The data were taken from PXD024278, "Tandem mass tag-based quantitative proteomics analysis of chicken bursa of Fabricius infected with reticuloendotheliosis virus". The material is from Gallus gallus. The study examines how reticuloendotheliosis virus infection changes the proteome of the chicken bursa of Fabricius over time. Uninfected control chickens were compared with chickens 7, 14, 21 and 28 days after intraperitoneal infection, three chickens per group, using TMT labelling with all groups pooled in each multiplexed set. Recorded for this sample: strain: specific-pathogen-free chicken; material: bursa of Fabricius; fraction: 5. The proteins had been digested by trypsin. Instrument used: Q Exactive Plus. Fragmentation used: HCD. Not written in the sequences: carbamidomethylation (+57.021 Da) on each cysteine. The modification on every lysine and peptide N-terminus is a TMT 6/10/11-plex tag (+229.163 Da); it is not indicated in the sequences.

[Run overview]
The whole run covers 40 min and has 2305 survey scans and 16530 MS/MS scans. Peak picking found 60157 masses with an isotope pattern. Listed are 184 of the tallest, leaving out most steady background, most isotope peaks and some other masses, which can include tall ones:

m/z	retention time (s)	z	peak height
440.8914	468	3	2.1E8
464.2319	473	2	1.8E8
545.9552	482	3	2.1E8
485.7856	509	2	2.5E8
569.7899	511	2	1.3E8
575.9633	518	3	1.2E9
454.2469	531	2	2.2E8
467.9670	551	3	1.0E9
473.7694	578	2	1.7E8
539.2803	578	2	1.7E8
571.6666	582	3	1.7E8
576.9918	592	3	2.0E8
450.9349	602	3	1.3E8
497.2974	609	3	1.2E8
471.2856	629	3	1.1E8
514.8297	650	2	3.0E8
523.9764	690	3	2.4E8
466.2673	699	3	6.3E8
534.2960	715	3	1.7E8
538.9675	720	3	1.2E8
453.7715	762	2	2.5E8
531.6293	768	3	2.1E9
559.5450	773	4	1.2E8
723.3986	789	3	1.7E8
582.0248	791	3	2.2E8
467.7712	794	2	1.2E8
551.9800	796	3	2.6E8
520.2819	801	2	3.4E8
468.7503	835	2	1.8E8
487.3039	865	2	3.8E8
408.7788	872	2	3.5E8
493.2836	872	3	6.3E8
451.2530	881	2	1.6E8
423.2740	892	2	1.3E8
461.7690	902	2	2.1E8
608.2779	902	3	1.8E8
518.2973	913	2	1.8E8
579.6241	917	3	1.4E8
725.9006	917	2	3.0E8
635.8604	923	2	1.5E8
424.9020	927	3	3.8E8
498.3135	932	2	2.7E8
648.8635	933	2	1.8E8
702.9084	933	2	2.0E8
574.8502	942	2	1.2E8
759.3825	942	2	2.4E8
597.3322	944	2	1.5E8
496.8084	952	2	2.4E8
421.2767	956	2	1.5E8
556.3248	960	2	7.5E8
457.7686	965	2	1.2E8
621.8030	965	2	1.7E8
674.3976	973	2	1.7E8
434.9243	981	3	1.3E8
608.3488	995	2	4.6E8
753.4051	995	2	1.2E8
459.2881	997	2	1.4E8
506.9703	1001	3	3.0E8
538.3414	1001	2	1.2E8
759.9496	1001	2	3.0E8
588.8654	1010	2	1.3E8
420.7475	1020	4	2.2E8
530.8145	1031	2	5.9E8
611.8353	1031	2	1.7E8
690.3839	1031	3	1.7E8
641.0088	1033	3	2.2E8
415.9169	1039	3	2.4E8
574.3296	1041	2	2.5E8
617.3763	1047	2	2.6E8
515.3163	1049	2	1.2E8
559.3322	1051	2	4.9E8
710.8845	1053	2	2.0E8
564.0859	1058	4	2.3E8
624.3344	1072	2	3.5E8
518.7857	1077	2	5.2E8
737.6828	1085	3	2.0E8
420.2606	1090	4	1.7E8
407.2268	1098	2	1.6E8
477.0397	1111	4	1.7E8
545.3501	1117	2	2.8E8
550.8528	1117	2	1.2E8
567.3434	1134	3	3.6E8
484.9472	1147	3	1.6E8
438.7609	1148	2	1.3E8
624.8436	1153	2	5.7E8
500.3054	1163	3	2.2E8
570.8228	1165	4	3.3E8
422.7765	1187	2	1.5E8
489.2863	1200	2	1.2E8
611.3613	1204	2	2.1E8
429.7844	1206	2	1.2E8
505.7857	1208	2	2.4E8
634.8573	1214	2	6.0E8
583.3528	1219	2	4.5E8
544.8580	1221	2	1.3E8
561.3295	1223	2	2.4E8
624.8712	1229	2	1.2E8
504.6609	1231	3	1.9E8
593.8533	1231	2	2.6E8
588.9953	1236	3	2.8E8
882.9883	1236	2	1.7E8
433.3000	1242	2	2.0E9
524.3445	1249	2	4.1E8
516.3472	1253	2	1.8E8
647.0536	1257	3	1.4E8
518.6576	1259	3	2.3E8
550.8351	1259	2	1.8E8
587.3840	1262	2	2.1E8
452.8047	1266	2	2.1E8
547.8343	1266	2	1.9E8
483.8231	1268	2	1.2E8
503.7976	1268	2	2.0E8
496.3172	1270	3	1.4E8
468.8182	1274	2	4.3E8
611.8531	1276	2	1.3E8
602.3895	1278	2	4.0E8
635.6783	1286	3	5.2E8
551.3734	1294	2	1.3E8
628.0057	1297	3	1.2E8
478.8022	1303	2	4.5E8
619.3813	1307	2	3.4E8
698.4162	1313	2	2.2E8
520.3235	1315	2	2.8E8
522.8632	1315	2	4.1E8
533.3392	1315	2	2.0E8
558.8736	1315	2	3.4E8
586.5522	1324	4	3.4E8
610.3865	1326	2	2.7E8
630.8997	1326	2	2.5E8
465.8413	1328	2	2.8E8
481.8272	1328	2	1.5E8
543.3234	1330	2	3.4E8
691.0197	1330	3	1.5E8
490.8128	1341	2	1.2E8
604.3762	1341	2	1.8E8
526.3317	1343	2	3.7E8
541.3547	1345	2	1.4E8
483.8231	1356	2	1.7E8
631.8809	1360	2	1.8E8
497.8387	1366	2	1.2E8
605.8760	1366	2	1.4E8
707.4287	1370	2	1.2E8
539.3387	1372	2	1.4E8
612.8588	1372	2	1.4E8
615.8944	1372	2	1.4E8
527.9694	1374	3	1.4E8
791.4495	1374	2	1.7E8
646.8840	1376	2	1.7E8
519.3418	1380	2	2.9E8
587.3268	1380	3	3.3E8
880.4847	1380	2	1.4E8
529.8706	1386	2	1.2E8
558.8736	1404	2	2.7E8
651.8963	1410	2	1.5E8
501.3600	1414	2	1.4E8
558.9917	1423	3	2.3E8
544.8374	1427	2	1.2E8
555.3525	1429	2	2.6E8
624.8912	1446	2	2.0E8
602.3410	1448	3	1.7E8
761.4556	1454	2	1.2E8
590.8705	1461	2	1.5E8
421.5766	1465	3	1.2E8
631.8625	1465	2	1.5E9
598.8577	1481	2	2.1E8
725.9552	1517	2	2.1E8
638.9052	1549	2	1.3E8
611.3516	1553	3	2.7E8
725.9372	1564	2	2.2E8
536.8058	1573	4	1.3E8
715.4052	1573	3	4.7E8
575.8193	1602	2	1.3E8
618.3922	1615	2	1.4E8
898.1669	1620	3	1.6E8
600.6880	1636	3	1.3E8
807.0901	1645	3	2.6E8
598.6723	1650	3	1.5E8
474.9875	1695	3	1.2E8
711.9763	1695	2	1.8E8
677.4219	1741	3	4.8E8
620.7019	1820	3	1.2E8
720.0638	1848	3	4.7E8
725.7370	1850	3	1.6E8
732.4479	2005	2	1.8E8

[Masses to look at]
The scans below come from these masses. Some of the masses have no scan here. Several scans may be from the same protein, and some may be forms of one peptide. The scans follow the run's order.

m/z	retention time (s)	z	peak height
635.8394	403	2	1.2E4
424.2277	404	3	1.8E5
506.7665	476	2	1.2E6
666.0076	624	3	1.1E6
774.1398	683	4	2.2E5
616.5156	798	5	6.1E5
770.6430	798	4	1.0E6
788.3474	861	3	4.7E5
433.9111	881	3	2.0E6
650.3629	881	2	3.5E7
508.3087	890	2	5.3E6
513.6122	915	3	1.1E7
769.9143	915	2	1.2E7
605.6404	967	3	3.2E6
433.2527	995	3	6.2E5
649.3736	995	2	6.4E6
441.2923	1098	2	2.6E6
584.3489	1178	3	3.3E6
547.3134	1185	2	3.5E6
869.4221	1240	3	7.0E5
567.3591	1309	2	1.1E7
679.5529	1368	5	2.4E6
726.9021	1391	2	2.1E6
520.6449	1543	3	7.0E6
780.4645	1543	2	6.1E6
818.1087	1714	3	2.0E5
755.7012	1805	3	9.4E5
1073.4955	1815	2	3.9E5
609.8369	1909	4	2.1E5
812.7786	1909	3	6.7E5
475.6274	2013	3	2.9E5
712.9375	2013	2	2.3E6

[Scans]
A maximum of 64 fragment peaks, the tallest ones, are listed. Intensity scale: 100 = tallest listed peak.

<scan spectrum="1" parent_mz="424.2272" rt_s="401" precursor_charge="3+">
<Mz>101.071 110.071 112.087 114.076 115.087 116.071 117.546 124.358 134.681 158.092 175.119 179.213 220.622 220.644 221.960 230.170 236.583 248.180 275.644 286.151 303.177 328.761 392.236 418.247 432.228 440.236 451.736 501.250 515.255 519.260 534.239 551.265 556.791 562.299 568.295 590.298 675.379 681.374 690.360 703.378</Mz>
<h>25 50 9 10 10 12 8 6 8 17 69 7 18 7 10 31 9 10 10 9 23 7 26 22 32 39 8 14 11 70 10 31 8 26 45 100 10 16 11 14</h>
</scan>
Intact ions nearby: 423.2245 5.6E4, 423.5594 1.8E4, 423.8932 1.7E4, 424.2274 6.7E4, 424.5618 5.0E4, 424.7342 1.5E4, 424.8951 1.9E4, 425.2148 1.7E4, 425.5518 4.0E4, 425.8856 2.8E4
Peptide: SDSAIQHQR (99%)
From: DNA repair protein REV1 (REV1, Q4KWZ7)
Identified fragments: b4 (590.30) | b3 (519.26) | y1 (175.12) | immonium H (110.07) | y4 (568.30) | y3 (440.24) | b2 (432.23) | y4-NH3 (551.27) | tag ion (230.17) | a4 (562.30) | immonium Q (101.07) | y2 (303.18) | y3++ (220.62) | y1-NH3 (158.09) | y5 (681.37) | b5 (703.38) | b3-H2O (501.25) | y2-NH3 (286.15) | immonium R-NH3 (112.09)

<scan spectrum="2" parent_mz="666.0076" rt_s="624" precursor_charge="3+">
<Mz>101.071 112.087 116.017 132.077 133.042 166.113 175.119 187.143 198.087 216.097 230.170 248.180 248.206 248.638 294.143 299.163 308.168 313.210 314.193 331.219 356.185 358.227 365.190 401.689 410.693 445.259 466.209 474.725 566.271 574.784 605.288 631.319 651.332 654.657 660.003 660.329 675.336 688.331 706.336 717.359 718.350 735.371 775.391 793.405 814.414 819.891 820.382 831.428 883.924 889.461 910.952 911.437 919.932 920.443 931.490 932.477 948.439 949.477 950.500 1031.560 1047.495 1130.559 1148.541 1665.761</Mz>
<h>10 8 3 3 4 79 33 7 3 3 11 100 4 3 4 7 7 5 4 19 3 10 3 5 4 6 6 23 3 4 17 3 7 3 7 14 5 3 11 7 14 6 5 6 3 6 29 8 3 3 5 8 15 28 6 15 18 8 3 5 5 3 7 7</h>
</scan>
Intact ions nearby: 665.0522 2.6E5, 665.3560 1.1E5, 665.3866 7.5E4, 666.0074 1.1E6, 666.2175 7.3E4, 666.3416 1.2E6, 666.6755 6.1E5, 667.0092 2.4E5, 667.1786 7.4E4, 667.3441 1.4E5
Peptide: QSCTNQVTISTTDRR (99%)
From: Serine/threonine-protein kinase Chk1 (CHEK1, Q8AYC9)
Identified fragments: y2++ (166.11) | y1 (175.12) | b5 (820.38) | a6 (920.44) | y2 (331.22) | b6 (948.44) | b3 (605.29) | y8-NH3 (932.48) | p-NH3+++ (660.33) | y6-NH3 (718.35) | b4 (706.34) | tag ion (230.17) | immonium Q (101.07) | b1 (358.23) | y7-NH3 (831.43) | b14++ (911.44) | immonium R-NH3 (112.09) | p-H2O+++ (660.00) | b8 (1148.54) | y6-H2O (717.36) | b2 (445.26) | y14++ (819.89) | y6 (735.37) | y8-H2O (931.49) | y2-H2O (313.21) | b7 (1047.50) | y2-NH3 (314.19) | immonium C(cam) (133.04) | b4-H2O (688.33) | TN internal (216.10) | y5-NH3 (631.32) | b8-H2O (1130.56) | TN-H2O internal (198.09)

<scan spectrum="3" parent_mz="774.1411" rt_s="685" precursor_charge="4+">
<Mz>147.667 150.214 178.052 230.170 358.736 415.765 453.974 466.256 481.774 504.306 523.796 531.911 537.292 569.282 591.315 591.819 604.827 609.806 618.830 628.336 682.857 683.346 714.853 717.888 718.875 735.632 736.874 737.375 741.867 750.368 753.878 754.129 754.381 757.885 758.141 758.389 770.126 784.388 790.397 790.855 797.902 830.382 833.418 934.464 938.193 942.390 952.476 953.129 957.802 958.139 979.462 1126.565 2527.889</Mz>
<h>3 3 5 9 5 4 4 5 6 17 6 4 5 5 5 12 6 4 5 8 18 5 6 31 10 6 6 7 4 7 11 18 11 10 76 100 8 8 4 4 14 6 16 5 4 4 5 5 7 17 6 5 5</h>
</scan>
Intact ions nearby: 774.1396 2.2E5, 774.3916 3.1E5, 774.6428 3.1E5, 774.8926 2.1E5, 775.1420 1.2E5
Peptide: KENCM[+15.9949]YQACPSQDCNKK (90%)
From: Replication protein A 70 kDa DNA-binding subunit (RPA1, Q5ZJJ2)
Identified fragments: p-CH4SO++++ isotope (758.39) | p-CH4SO++++ (758.14) | y8++ (717.89) | y4++ (504.31) | y10++ (833.42) | y9++ (797.90) | tag ion (230.17) | b8++ (750.37) | b7++ (714.85) | b9++ (830.38) | b5++ (569.28) | b2++ (358.74) | b8-NH3++ (741.87) | b3++ (415.77)

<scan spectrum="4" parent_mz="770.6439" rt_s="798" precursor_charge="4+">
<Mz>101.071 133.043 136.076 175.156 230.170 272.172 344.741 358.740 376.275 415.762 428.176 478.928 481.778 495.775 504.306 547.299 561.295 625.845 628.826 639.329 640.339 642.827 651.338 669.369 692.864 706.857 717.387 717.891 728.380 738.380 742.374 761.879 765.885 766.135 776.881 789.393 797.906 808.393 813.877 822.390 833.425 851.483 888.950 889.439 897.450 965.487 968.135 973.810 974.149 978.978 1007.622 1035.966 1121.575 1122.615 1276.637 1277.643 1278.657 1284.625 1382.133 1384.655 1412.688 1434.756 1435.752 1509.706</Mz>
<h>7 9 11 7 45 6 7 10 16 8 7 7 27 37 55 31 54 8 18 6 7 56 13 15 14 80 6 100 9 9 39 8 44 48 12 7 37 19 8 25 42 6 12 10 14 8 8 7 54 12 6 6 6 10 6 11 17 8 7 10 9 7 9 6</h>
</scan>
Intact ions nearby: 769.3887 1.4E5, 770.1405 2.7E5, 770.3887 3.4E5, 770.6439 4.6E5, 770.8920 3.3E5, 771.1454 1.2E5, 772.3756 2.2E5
Peptide: KENCMYQACPSQDCNKK picked at isotope +2 (99%)
From: Replication protein A 70 kDa DNA-binding subunit (RPA1, Q5ZJJ2)
Identified fragments: y8++ (717.89) | b7++ (706.86) | b6++ (642.83) | y4++ (504.31) | b5++ (561.30) | p-NH3++++ isotope (766.14) | tag ion (230.17) | p-NH3++++ (765.89) | y10++ (833.43) | b8++ (742.37) | b4++ (495.78) | y9++ (797.91) | b9++ (822.39) | y1 (376.28) | y7++ (669.37) | y11++ (897.45) | y12++ (978.98) | y11-NH3++ (888.95) | immonium Y (136.08) | b2++ (358.74) | y5 (1122.62) | y8 isotope (1435.75) | b7 (1412.69) | immonium C(cam) (133.04) | b3++ (415.76) | b9-NH3++ (813.88) | b6 (1284.63) | y6++ (625.85) | y9-NH3++ (789.39) | PSQD internal (428.18) | y8 (1434.76) | immonium Q (101.07) | y8+++ (478.93) | b13++ (1035.97) | b5 (1121.58) | y4 (1007.62)

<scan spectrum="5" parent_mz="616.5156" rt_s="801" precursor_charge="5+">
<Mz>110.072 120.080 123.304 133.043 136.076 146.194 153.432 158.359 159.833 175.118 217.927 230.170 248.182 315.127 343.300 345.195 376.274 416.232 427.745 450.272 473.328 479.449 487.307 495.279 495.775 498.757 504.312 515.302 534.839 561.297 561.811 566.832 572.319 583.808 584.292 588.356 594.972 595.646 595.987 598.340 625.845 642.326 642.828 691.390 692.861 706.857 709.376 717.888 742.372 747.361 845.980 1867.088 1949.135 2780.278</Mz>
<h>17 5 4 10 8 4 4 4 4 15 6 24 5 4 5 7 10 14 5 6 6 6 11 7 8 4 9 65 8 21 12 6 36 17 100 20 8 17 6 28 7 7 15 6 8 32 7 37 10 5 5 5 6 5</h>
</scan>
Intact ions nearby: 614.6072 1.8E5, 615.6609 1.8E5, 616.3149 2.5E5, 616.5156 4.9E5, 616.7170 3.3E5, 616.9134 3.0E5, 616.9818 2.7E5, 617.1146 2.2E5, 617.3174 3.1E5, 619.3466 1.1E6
Peptide: KENCMYQACPSQDCNKK picked at isotope +1 (99%)
From: Replication protein A 70 kDa DNA-binding subunit (RPA1, Q5ZJJ2)
Identified fragments: y8++ (717.89) | b7++ (706.86) | tag ion (230.17) | b5++ (561.30) | b6++ (642.83) | y5++ (561.81) | b8++ (742.37) | immonium C(cam) (133.04) | y1 (376.27) | y4++ (504.31) | b4++ (495.78) | immonium Y (136.08) | y6++ (625.85) | y8-NH3++ (709.38) | DCNK internal (747.36)

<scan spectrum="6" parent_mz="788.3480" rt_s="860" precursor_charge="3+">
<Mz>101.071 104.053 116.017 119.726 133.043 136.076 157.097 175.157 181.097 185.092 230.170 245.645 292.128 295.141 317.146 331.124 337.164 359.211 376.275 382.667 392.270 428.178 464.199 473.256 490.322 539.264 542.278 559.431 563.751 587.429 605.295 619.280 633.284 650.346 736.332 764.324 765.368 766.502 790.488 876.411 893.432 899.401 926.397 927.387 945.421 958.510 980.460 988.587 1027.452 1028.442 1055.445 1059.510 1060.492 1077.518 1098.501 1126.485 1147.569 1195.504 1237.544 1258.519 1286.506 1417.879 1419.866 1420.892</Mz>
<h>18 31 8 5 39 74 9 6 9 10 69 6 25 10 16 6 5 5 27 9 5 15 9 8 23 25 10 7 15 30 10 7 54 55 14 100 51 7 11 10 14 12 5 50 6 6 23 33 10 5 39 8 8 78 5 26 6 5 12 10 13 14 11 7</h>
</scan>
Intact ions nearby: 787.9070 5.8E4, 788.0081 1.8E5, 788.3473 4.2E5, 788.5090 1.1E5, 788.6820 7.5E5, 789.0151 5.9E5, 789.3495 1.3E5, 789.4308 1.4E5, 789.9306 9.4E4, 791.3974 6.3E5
Peptide: ENCMYQACPSQDCNK (99%)
From: Replication protein A 70 kDa DNA-binding subunit (RPA1, Q5ZJJ2)
Identified fragments: b4 (764.32) | y7 (1077.52) | immonium Y (136.08) | tag ion (230.17) | y3 (650.35) | b3 (633.28) | y4 (765.37) | b5 (927.39) | immonium C(cam) (133.04) | b6 (1055.45) | immonium M (104.05) | y1 (376.28) | b7 (1126.49) | y7++ (539.26) | YQ internal (292.13) | y6 (980.46) | y2 (490.32) | immonium Q (101.07) | PSQD internal (428.18) | a4 (736.33) | y5 (893.43) | b8 (1286.51) | y8 (1237.54) | PS internal (185.09) | a6 (1027.45) | y5-NH3 (876.41) | a8 (1258.52) | a3 (605.30) | PS-CO internal (157.10) | y7-H2O (1059.51) | y7-NH3 (1060.49) | b2 (473.26) | y8++ (619.28) | SQD internal (331.12) | b1 (359.21)

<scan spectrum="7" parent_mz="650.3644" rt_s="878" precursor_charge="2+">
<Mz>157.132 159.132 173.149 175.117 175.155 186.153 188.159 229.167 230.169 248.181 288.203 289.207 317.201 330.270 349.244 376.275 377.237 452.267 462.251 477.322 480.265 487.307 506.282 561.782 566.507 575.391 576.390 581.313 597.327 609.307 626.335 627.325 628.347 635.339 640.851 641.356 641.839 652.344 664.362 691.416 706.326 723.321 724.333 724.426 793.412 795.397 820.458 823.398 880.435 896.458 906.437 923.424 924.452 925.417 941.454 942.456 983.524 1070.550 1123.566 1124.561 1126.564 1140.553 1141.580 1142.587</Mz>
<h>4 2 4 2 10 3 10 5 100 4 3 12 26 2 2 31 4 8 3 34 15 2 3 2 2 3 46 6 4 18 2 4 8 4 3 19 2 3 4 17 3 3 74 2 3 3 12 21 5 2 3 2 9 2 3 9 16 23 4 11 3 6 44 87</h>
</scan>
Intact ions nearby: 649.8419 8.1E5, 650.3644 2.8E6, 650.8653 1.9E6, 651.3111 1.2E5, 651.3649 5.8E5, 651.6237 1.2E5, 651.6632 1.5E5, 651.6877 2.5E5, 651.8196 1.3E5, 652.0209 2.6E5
Peptide: SYEDVTK (99%)
From: Replication protein A 70 kDa DNA-binding subunit (RPA1, Q5ZJJ2)
Identified fragments: tag ion (230.17) | b4 (724.33) | y3 (576.39) | y2 (477.32) | y1 (376.28) | b1 (317.20) | b5 (823.40) | p-H2O++ (641.36) | b3 (609.31) | y4 (691.42) | y6 (983.52) | b2 (480.27) | y5 (820.46) | a1 (289.21) | b6 (924.45) | a2 (452.27) | a3 (581.31) | b6-H2O (906.44) | b2-H2O (462.25) | b4-H2O (706.33) | a6 (896.46)

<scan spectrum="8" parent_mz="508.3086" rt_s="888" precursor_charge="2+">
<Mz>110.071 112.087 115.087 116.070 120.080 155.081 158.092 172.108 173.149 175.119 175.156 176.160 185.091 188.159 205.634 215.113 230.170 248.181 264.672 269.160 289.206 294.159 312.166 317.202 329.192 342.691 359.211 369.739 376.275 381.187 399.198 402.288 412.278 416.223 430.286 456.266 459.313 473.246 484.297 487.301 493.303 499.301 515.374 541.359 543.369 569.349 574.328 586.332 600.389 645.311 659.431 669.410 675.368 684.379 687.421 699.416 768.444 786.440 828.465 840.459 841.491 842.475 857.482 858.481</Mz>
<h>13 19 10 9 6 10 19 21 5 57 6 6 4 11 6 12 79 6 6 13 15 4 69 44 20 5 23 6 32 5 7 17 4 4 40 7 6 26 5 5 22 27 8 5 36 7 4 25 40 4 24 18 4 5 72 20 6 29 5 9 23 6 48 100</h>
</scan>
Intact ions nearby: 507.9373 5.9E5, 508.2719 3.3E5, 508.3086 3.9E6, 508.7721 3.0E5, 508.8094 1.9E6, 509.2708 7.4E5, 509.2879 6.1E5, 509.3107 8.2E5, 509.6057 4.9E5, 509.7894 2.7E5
Peptide: SIIGSPGR (90%); else SLLGSPGR (10%)
Leucine and isoleucine cannot be told apart here.
From: Nuclear receptor corepressor 2 (NCOR2, A0A8V1A155)
Identified fragments (best match): tag ion (230.17) | b5 (687.42) | y3-NH3 (312.17) | y1 (175.12) | b1 (317.20) | b4 (600.39) | b2 (430.29) | b3 (543.37) | p-H2O++ (499.30) | y5 (473.25) | y6 (586.33) | a5 (659.43) | b7 (841.49) | y7 (699.42) | y3 (329.19) | y1-NH3 (158.09) | immonium R-NH3 (112.09) | b5-H2O (669.41) | a2 (402.29) | a1 (289.21) | y2-NH3 (215.11) | PG internal (155.08) | a3 (515.37) | y4-NH3 (399.20) | b2-H2O (412.28) | y4 (416.22) | SP internal (185.09)

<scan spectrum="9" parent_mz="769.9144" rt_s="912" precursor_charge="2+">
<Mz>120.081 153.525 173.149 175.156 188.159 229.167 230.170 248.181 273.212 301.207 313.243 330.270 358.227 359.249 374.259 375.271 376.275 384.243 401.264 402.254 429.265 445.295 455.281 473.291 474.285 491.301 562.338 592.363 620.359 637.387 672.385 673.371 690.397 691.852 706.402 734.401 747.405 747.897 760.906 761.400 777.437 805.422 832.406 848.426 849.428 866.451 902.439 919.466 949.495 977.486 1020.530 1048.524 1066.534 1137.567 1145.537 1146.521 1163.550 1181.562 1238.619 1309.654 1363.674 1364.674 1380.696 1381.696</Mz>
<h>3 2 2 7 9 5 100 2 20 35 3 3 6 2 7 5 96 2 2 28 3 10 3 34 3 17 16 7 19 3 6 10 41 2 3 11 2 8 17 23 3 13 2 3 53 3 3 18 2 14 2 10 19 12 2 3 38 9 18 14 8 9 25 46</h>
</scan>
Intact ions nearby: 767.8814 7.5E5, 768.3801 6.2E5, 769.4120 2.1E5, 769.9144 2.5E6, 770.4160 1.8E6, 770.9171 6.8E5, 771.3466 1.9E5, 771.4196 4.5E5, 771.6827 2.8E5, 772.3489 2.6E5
Peptide: ATAFNDQADK (99%)
From: Replication protein A 70 kDa DNA-binding subunit (RPA1, Q5ZJJ2)
Identified fragments: tag ion (230.17) | y1 (376.28) | b6 (849.43) | y4 (690.40) | b9 (1163.55) | b1 (301.21) | b3 (473.29) | b2 (402.25) | p-NH3++ (761.40) | a1 (273.21) | b4 (620.36) | y7 (1066.53) | y9 (1238.62) | y6 (919.47) | y2 (491.30) | p-H2O++ (760.91) | y3 (562.34) | b7 (977.49) | y5 (805.42) | y8 (1137.57) | b5 (734.40) | y4-NH3 (673.37) | a3 (445.30) | b8 (1048.52) | a4 (592.36) | a2 (374.26) | y4-H2O (672.39) | y6-NH3 (902.44) | b9-NH3 (1146.52) | immonium F (120.08) | b3-H2O (455.28) | a5 (706.40) | b2-H2O (384.24) | a8 (1020.53) | a7 (949.50) | b6-NH3 (832.41) | y1-NH3 (359.25) | b9-H2O (1145.54)

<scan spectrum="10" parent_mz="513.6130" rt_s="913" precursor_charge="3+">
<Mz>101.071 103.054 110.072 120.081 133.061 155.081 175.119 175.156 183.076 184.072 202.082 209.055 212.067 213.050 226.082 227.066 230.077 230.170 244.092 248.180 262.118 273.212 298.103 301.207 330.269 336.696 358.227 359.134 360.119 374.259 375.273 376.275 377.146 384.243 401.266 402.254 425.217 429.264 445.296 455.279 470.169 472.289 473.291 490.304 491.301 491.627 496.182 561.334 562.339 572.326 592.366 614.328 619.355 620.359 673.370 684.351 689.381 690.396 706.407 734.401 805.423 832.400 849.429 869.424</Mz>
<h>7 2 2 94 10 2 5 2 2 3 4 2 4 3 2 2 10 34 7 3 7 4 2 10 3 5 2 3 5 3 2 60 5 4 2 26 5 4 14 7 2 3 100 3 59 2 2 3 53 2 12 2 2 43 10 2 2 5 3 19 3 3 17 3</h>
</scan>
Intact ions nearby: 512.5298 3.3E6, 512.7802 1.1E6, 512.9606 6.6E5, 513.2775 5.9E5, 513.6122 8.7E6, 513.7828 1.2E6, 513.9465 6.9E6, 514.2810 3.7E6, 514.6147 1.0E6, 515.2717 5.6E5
Same neutral mass as scan 9, in a different charge state and at about the same time. The peaks in common include that scan's b4, b5, b6, y1, y2, y3, y4 and y5.
Peptide: ATAFNDQADK (99%)
From: Replication protein A 70 kDa DNA-binding subunit (RPA1, Q5ZJJ2)
Identified fragments: b3 (473.29) | immonium F (120.08) | y1 (376.28) | y2 (491.30) | y3 (562.34) | b4 (620.36) | tag ion (230.17) | b2 (402.25) | b5 (734.40) | b6 (849.43) | a3 (445.30) | a4 (592.37) | ND internal (230.08) | b1 (301.21) | y4-NH3 (673.37) | b3-H2O (455.28) | immonium Q (101.07) | FN internal (262.12) | DQ internal (244.09) | FND internal (377.15) | y4-H2O++ (336.70) | y4 (690.40) | b2-H2O (384.24) | a1 (273.21) | ND-CO internal (202.08) | a5 (706.41) | y5 (805.42) | a2 (374.26) | b6-NH3 (832.40)

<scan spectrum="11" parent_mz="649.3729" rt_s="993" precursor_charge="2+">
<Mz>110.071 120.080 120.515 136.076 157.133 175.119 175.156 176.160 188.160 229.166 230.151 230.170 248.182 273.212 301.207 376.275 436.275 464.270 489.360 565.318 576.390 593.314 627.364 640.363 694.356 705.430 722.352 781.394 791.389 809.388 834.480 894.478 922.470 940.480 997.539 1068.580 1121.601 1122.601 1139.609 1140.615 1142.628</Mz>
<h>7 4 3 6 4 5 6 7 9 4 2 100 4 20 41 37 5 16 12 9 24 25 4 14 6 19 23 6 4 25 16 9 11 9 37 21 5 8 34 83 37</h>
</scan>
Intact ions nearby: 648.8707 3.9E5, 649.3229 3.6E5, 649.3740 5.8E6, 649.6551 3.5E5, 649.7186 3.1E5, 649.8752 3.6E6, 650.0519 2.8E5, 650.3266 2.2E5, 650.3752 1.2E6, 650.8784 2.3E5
Peptide: AYEESLK (99%)
From: Nuclear receptor corepressor 2 (NCOR2, A0A8V1A155)
Identified fragments: tag ion (230.17) | b1 (301.21) | y1 (376.28) | y6 (997.54) | b3 (593.31) | b5 (809.39) | y3 (576.39) | b4 (722.35) | a1 (273.21) | y4 (705.43) | b2 (464.27) | y5 (834.48) | p-H2O++ (640.36) | y2 (489.36) | b6 (922.47) | a3 (565.32) | a6 (894.48) | immonium Y (136.08) | a4 (694.36) | a5 (781.39) | a2 (436.28)

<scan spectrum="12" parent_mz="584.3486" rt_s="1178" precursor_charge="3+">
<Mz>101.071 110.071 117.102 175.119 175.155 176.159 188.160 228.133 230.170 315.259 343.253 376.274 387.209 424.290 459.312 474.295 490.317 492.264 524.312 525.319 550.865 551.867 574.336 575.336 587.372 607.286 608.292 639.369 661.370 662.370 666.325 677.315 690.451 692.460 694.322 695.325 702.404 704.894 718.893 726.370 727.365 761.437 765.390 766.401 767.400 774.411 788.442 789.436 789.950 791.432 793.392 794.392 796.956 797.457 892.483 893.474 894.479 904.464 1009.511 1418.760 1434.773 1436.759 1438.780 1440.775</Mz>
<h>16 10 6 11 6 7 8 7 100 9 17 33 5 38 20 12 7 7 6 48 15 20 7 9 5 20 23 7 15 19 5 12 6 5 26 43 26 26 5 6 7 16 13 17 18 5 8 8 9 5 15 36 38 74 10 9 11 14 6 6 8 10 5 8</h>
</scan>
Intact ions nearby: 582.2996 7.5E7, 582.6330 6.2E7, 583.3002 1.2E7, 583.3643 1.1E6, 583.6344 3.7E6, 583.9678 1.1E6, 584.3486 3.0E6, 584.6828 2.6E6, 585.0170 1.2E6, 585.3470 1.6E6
Peptide: LMIDSDKNK (99%)
From: Plastin-3 (PLS3, A0A1D5PE96)
Identified fragments: tag ion (230.17) | y5++ (525.32) | y3++ (424.29) | y1 (376.27) | y8++ (704.89) | b4 (702.40) | b1 (343.25) | a5 (761.44) | b6 (904.46) | b2 (474.30) | a1 (315.26) | b5 (789.44) | y2 (490.32) | y7++ (639.37) | b3 (587.37)

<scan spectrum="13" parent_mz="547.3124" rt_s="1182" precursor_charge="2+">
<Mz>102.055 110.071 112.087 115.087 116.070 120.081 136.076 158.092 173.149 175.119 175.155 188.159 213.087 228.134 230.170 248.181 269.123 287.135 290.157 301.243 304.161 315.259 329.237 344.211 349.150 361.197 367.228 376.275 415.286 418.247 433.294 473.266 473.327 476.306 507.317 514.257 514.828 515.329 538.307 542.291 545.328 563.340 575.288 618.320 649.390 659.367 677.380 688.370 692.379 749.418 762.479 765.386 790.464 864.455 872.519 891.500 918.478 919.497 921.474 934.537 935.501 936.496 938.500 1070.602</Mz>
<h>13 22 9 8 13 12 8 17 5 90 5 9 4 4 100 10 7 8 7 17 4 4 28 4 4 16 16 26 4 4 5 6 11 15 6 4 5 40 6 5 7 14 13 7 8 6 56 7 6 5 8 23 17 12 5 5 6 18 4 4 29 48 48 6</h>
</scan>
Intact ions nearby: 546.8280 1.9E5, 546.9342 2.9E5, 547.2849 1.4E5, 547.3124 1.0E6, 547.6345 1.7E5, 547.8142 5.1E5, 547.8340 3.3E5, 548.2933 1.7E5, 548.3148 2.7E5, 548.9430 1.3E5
Peptide: VFSNLER (98%)
From: Golgi SNAP receptor complex member 2 (GOSR2, A0A8V1AC45)
Identified fragments: tag ion (230.17) | y1 (175.12) | b4 (677.38) | b1 (329.24) | y6 (765.39) | b6 (919.50) | b5 (790.46) | y1-NH3 (158.09) | a1 (301.24) | b2 (476.31) | b3 (563.34) | immonium E (102.06) | immonium F (120.08) | immonium R-NH3 (112.09) | a4 (649.39) | y2-NH3 (287.14) | y5 (618.32) | b3-H2O (545.33) | p-H2O++ (538.31) | b4-H2O (659.37) | FSN internal (349.15) | y4-NH3 (514.26) | y2 (304.16)

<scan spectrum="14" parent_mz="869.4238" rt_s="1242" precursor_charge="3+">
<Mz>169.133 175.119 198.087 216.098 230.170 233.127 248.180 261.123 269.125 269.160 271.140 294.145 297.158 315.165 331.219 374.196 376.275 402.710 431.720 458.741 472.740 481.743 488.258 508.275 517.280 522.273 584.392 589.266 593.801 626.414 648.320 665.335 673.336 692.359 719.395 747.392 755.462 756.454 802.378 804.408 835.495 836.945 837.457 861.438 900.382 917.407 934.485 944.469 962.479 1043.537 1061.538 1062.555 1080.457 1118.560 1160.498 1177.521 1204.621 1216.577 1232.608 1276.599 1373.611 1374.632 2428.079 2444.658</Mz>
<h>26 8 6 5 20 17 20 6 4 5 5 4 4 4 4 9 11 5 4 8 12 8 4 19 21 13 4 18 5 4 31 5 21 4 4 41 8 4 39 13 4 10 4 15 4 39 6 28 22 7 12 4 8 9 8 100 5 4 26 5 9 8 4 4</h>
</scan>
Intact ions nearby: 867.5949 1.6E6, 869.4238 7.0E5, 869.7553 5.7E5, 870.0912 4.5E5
Peptide: TADMVGGTVGNPVPYN[+0.9840]EGQGQQR picked at isotope +1 (90%)
From: Replication protein A 70 kDa DNA-binding subunit (RPA1, Q5ZJJ2)
Identified fragments: y10 (1177.52) | b5 (747.39) | y7 (802.38) | y8 (917.41) | b4 (648.32) | b8-H2O (944.47) | b11 (1232.61) | b8 (962.48) | y6 (673.34) | b3 (517.28) | tag ion (230.17) | y10++ (589.27) | PY-CO internal (233.13) | b7 (861.44) | b6 (804.41) | b9 (1061.54) | b10 (1118.56) | y9 (1080.46) | y1 (175.12) | y10-NH3 (1160.50) | b9-H2O (1043.54) | a8 (934.49) | GGT-H2O internal (198.09) | PY internal (261.12) | a11 (1204.62) | y11 (1276.60) | GGT internal (216.10) | VGN internal (271.14) | y8-NH3 (900.38) | a5 (719.40) | b1 (331.22) | y4 (488.26) | GNP internal (269.13) | VGGT internal (315.17)

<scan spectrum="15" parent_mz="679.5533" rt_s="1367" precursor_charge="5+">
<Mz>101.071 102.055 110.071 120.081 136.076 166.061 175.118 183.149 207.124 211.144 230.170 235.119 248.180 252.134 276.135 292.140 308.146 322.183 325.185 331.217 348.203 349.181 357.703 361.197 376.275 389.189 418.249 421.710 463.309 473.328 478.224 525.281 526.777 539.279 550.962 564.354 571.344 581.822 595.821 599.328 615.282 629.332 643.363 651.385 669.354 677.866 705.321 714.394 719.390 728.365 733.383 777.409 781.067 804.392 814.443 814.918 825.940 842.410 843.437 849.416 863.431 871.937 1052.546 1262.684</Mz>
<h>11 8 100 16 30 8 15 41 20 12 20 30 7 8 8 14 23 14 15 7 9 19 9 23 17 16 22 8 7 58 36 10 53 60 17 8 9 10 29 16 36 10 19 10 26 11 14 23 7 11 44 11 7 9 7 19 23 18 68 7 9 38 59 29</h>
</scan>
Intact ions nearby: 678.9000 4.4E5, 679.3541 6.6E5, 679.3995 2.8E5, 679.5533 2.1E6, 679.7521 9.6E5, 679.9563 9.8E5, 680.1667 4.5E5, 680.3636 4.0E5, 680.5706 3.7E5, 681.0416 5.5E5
Peptide: TSPQAEPHLFQYNPPGHPIPLNLHESSR picked at isotope +1 (99%)
From: Nuclear receptor corepressor 2 (NCOR2, A0A8V1A155)
Identified fragments: immonium H (110.07) | b6 (843.44) | b8++ (539.28) | y9 (1052.55) | y9++ (526.78) | b11++ (733.38) | PI-CO internal (183.15) | b13++ (871.94) | y4 (478.22) | y5 (615.28) | immonium Y (136.08) | PH internal (235.12) | y11 (1262.68) | b9++ (595.82) | b10++ (669.35) | y15++ (825.94) | b5 (714.39) | y5++ (308.15) | b2 (418.25) | tag ion (230.17) | PH-CO internal (207.12) | b12++ (814.92) | y3 (349.18) | b4 (643.36) | y7 (842.41) | y15+++ (550.96) | immonium F (120.08) | PPGHPI internal (599.33) | PPGH internal (389.19) | PLN internal (325.19) | y1 (175.12) | PGH internal (292.14) | PI internal (211.14) | immonium Q (101.07) | y14++ (777.41) | y6 (728.37) | b13-NH3++ (863.43) | PHL internal (348.20) | y7++ (421.71) | immonium E (102.06) | PPG internal (252.13) | FQ internal (276.14) | b1 (331.22) | b19+++ (781.07)

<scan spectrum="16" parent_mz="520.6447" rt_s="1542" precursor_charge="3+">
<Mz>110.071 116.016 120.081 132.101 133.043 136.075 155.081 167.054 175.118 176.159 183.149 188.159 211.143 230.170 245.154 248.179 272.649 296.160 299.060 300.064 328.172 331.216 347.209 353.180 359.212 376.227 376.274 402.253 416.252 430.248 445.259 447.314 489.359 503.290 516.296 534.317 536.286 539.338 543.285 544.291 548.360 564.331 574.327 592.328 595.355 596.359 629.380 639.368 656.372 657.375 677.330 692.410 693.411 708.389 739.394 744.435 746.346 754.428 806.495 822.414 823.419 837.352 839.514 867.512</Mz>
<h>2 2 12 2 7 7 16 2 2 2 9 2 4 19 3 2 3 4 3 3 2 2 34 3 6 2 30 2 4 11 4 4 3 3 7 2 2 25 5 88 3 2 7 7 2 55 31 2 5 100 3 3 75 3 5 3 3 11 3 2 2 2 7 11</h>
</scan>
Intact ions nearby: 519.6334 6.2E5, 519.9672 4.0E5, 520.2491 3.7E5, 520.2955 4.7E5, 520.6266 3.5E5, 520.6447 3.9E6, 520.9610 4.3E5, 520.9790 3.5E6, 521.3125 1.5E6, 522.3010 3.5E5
Peptide: EANLPLPGYK (99%)
From: Plastin-3 (PLS3, A0A1D5PE96)
Identified fragments: b4 (657.38) | b3 (544.29) | y4 (693.41) | y3 (596.36) | y4++ (347.21) | a4 (629.38) | y1 (376.27) | y2 (539.34) | tag ion (230.17) | PG internal (155.08) | b6 (867.51) | b2 (430.25) | b5 (754.43) | LP-CO internal (183.15) | a3 (516.30) | a6 (839.51) | immonium Y (136.08) | b1 (359.21) | LP internal (211.14) | y5 (806.50) | a2 (402.25) | a1 (331.22) | b4-H2O (639.37)

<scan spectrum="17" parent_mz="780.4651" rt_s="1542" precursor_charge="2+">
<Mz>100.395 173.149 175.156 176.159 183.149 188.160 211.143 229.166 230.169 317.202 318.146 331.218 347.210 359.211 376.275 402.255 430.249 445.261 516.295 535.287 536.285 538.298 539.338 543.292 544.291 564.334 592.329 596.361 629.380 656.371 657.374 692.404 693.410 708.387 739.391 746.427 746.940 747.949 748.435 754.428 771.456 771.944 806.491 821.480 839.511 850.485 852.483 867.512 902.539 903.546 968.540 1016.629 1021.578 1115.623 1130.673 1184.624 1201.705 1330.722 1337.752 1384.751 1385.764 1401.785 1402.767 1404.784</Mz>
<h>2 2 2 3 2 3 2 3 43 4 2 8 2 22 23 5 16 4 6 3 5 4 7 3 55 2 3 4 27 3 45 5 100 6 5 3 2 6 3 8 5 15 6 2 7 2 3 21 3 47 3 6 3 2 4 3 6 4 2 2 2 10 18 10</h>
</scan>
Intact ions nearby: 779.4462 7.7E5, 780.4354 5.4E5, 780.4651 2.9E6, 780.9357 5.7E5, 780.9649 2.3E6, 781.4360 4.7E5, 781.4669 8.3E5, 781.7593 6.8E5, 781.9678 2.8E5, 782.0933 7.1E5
Same neutral mass as scan 16, at another charge and at about the same time. The peaks in common include scan 16's b4, b5, b6, y1, y2, y3, y4 and y5.
Peptide: EANLPLPGYK (99%)
From: Plastin-3 (PLS3, A0A1D5PE96)
Identified fragments: y4 (693.41) | b3 (544.29) | y6 (903.55) | b4 (657.37) | tag ion (230.17) | a4 (629.38) | y1 (376.28) | b1 (359.21) | b6 (867.51) | b2 (430.25) | p-NH3++ (771.94) | a1 (331.22) | b5 (754.43) | a6 (839.51) | y2 (539.34) | a3 (516.30) | y5 (806.49) | y7 (1016.63) | y9 (1201.71) | a2 (402.26) | p-H2O++ (771.46) | y3 (596.36) | y8 (1130.67) | b8 (1021.58) | LP-CO internal (183.15) | PGY internal (318.15) | LP internal (211.14) | b6-NH3 (850.49)

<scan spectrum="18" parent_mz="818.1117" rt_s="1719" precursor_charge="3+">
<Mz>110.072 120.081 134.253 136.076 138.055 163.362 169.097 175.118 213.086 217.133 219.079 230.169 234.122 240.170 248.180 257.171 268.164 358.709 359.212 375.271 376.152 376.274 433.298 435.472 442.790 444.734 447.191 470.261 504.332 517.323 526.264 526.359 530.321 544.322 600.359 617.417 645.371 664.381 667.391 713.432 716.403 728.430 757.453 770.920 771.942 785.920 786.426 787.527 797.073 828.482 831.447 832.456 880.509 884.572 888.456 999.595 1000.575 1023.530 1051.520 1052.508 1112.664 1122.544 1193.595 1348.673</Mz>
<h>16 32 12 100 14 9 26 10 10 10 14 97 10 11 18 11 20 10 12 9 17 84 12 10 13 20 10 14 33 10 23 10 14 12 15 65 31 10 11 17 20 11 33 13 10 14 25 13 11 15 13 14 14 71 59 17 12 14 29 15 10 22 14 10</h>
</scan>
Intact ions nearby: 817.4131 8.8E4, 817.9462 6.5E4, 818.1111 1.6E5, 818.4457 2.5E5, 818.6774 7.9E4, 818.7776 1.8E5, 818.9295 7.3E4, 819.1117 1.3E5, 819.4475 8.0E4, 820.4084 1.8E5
Peptide: SSIGAADGYAAM[+15.9949]LDPAVLQK (99%)
From: Nuclear receptor corepressor 2 (NCOR2, A0A8V1A155)
Identified fragments: immonium Y (136.08) | tag ion (230.17) | y1 (376.27) | y6 (884.57) | y3 (617.42) | b8 (888.46) | y2 (504.33) | b5 (645.37) | b9 (1051.52) | PA internal (169.10) | b10 (1122.54) | PAV internal (268.16) | b6 (716.40) | y7 (999.60) | M[+15.9949]LD internal (376.15) | AM[+15.9949] internal (219.08) | b11 (1193.60) | a9 (1023.53) | y6++ (442.79) | b7 (831.45) | y5 (787.53) | AM[+15.9949]LD internal (447.19) | b3 (517.32) | DP internal (213.09)

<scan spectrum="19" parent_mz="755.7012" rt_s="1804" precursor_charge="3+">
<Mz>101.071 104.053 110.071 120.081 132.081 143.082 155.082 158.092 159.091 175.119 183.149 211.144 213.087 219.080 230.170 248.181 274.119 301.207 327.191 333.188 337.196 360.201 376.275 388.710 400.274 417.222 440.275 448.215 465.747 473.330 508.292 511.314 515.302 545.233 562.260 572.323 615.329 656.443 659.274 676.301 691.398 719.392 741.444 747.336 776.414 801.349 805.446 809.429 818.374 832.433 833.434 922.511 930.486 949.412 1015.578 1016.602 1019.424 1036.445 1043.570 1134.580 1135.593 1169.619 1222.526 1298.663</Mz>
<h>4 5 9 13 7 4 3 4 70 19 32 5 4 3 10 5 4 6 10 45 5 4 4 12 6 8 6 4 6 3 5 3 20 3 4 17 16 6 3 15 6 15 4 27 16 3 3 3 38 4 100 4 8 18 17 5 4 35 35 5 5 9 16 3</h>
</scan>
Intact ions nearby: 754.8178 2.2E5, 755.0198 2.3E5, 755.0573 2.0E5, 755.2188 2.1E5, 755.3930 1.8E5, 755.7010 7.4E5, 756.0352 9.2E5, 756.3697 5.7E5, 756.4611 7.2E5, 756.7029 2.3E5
Peptide: AVDGFGGPIWSMAANNDGTR (99%)
From: UTP4 small subunit processome component (UTP4, A0A8V0XWI9)
Identified fragments: b7 (833.43) | immonium W (159.09) | y3 (333.19) | y8 (818.37) | b9 (1043.57) | y10 (1036.45) | PI-CO internal (183.15) | y7 (747.34) | b3 (515.30) | y1 (175.12) | y9 (949.41) | a9 (1015.58) | b4 (572.32) | y11 (1222.53) | b6 (776.41) | b5 (719.39) | y6 (676.30) | immonium F (120.08) | tag ion (230.17) | b8 (930.49) | b2 (400.27) | a5 (691.40) | b1 (301.21) | immonium M (104.05) | PI internal (211.14) | y10-NH3 (1019.42) | y5 (562.26) | y1-NH3 (158.09) | AA internal (143.08) | y4 (448.22) | WS internal (274.12) | GP internal (155.08) | SM internal (219.08) | y5-NH3 (545.23) | y8-NH3 (801.35) | y6-NH3 (659.27) | b11-H2O (1298.66)

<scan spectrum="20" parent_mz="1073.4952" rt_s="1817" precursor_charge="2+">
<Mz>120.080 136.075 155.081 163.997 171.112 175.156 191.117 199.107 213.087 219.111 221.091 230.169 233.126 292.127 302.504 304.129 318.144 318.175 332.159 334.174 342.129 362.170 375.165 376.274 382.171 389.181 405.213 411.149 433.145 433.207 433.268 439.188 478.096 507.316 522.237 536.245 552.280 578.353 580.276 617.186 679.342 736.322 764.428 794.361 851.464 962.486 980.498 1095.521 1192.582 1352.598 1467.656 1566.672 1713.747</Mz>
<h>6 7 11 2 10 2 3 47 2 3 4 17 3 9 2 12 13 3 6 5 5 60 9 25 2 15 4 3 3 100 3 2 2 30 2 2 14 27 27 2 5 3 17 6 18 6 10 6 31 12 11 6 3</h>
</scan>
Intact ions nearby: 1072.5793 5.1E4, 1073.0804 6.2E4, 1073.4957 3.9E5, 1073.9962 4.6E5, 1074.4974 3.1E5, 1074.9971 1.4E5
Peptide: no reliable match

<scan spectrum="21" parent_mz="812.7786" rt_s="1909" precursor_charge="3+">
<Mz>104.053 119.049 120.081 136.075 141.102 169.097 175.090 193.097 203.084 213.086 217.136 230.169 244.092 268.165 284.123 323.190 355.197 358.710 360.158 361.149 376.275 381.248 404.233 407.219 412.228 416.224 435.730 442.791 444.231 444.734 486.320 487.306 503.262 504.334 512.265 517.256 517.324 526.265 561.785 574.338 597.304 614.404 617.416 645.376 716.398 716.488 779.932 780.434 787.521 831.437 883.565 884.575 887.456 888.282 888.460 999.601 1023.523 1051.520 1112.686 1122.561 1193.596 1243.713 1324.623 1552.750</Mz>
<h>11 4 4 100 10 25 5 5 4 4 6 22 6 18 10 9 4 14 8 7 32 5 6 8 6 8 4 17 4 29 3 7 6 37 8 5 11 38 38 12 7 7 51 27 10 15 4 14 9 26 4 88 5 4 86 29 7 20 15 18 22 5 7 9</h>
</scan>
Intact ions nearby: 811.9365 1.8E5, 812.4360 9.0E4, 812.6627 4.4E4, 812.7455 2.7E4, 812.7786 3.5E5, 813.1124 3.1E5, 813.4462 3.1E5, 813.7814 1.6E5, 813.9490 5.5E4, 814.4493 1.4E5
Against scan 18, this peptide measures about 16.00 Da lighter. Recurring here: that scan's b11, y1, y2, y3, y5, y6, y6++ and y7.
Peptide: SSIGAADGYAAMLDPAVLQK (99%)
From: Nuclear receptor corepressor 2 (NCOR2, A0A8V1A155)
Identified fragments: immonium Y (136.08) | y6 (884.58) | b8 (888.46) | y3 (617.42) | y2 (504.33) | y1 (376.28) | y7 (999.60) | b5 (645.38) | b7 (831.44) | PA internal (169.10) | tag ion (230.17) | b11 (1193.60) | b9 (1051.52) | b10 (1122.56) | PAV internal (268.17) | y6++ (442.79) | y4 (716.49) | y8 (1112.69) | b4 (574.34) | immonium M (104.05) | DPA internal (284.12) | PA-CO internal (141.10) | y5 (787.52) | b14 (1552.75) | MLD internal (360.16) | y2-NH3 (487.31) | a9 (1023.52) | ADG internal (244.09) | b2 (404.23) | PAVL internal (381.25) | AM-CO internal (175.09) | AM internal (203.08) | DP internal (213.09) | y2-H2O (486.32)

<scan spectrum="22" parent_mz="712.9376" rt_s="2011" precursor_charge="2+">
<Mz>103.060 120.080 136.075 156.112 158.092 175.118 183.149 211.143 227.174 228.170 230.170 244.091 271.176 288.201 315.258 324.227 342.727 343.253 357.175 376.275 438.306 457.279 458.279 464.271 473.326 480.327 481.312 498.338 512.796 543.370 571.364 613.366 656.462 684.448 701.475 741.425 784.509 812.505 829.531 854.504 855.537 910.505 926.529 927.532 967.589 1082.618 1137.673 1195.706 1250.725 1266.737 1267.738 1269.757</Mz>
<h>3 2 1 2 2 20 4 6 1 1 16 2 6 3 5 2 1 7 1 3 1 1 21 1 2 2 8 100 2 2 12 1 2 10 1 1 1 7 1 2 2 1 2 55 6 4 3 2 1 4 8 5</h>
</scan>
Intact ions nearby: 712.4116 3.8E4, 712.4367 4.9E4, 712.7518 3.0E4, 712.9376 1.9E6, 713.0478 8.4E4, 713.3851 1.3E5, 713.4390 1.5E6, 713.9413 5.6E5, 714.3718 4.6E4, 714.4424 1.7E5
Peptide: LDLLQDPLLR (99%)
From: Nuclear receptor corepressor 2 (NCOR2, A0A8V1A155)
Identified fragments: y4 (498.34) | b6 (927.53) | b2 (458.28) | y1 (175.12) | tag ion (230.17) | b3 (571.36) | b4 (684.45) | y4-NH3 (481.31) | b1 (343.25) | b5 (812.51) | y8 (967.59) | PL internal (211.14) | y2-NH3 (271.18) | a1 (315.26) | y9 (1082.62) | PL-CO internal (183.15) | b8 (1137.67) | y2 (288.20) | y1-NH3 (158.09) | y7 (854.50) | QD internal (244.09) | a3 (543.37) | PLL internal (324.23) | y4-H2O (480.33) | b6-NH3 (910.51) | y6 (741.43) | LL internal (227.17) | a5 (784.51) | y5 (613.37) | LQD internal (357.18)

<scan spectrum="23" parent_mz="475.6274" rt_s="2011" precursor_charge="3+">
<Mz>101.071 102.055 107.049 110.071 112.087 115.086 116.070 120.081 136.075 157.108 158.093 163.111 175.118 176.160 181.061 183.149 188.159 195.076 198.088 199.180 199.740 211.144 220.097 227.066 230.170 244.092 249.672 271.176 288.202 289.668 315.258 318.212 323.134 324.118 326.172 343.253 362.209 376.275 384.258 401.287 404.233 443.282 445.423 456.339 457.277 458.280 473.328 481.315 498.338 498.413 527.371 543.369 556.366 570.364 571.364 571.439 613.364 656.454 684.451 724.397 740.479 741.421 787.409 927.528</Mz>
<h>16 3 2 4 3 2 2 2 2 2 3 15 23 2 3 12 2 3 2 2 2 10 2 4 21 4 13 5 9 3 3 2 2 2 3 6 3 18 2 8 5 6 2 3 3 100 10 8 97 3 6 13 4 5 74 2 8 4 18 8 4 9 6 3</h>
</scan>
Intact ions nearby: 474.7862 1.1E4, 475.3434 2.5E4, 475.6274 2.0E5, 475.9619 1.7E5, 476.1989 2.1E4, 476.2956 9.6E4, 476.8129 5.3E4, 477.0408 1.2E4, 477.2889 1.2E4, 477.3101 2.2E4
Same neutral mass as scan 22, in a different charge state and at about the same time. Recurring here: that scan's b3, b4, b6, y1, y2, y4, y5 and y6.
Peptide: LDLLQDPLLR (99%)
From: Nuclear receptor corepressor 2 (NCOR2, A0A8V1A155)
Identified fragments: b2 (458.28) | y4 (498.34) | b3 (571.36) | y1 (175.12) | tag ion (230.17) | b4 (684.45) | immonium Q (101.07) | a3 (543.37) | y4++ (249.67) | PL-CO internal (183.15) | PL internal (211.14) | y6 (741.42) | y2 (288.20) | y6-NH3 (724.40) | y4-NH3 (481.32) | y3 (401.29) | y5 (613.36) | b1 (343.25) | y2-NH3 (271.18) | QD internal (244.09) | a4 (656.45) | a1 (315.26) | b6 (927.53) | y6-H2O++ (362.21) | DPL internal (326.17) | y1-NH3 (158.09) | immonium R-NH3 (112.09) | y3-NH3 (384.26) | y1-H2O (157.11)

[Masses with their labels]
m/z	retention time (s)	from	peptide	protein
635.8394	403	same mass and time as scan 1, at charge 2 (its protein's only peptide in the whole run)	SDSAIQHQR	REV1 (rests on one peptide)
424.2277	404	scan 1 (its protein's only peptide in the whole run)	SDSAIQHQR	REV1 (rests on one peptide)
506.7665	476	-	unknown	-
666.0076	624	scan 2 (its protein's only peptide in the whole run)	QSCTNQVTISTTDRR	CHEK1 (rests on one peptide)
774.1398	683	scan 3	KENCM[+15.9949]YQACPSQDCNKK	RPA1
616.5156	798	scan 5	KENCMYQACPSQDCNKK picked at isotope +1	RPA1
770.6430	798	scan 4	KENCMYQACPSQDCNKK picked at isotope +2	RPA1
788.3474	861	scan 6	ENCMYQACPSQDCNK	RPA1
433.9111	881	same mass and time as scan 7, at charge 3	SYEDVTK	RPA1
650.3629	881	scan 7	SYEDVTK	RPA1
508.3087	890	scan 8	SIIGSPGR	NCOR2
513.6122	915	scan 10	ATAFNDQADK	RPA1
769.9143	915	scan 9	ATAFNDQADK	RPA1
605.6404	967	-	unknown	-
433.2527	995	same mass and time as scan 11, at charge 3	AYEESLK	NCOR2
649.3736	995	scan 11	AYEESLK	NCOR2
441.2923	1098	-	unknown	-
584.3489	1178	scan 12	LMIDSDKNK	PLS3
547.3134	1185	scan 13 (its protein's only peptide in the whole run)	VFSNLER	GOSR2 (rests on one peptide)
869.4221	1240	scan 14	TADMVGGTVGNPVPYN[+0.9840]EGQGQQR picked at isotope +1	RPA1
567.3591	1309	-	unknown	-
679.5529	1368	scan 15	TSPQAEPHLFQYNPPGHPIPLNLHESSR picked at isotope +1	NCOR2
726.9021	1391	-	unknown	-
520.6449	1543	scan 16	EANLPLPGYK	PLS3
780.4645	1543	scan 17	EANLPLPGYK	PLS3
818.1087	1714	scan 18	SSIGAADGYAAM[+15.9949]LDPAVLQK	NCOR2
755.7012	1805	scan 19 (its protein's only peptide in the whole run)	AVDGFGGPIWSMAANNDGTR	UTP4 (rests on one peptide)
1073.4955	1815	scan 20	unknown	-
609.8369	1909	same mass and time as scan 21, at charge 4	SSIGAADGYAAMLDPAVLQK	NCOR2
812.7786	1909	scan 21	SSIGAADGYAAMLDPAVLQK	NCOR2
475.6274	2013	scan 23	LDLLQDPLLR	NCOR2
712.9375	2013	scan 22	LDLLQDPLLR	NCOR2

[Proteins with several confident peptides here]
- Scans 3, 4, 5, 6, 7, 9, 10 and 14: 5 peptides of Replication protein A 70 kDa DNA-binding subunit (RPA1, Q5ZJJ2). These scans cover residues 103-125, 232-241, 322-328 and 470-486 of its 614 residues.
- Scans 8, 11, 15, 18, 21, 22 and 23: 5 peptides of Nuclear receptor corepressor 2 (NCOR2, A0A8V1A155). These scans cover residues 111-120, 1055-1082, 1466-1473, 1493-1499 and 1896-1915 of its 2490 residues.
- Scans 12, 16 and 17: 2 peptides of Plastin-3 (PLS3, A0A1D5PE96). These scans cover residues 41-50 and 58-66 of its 637 residues.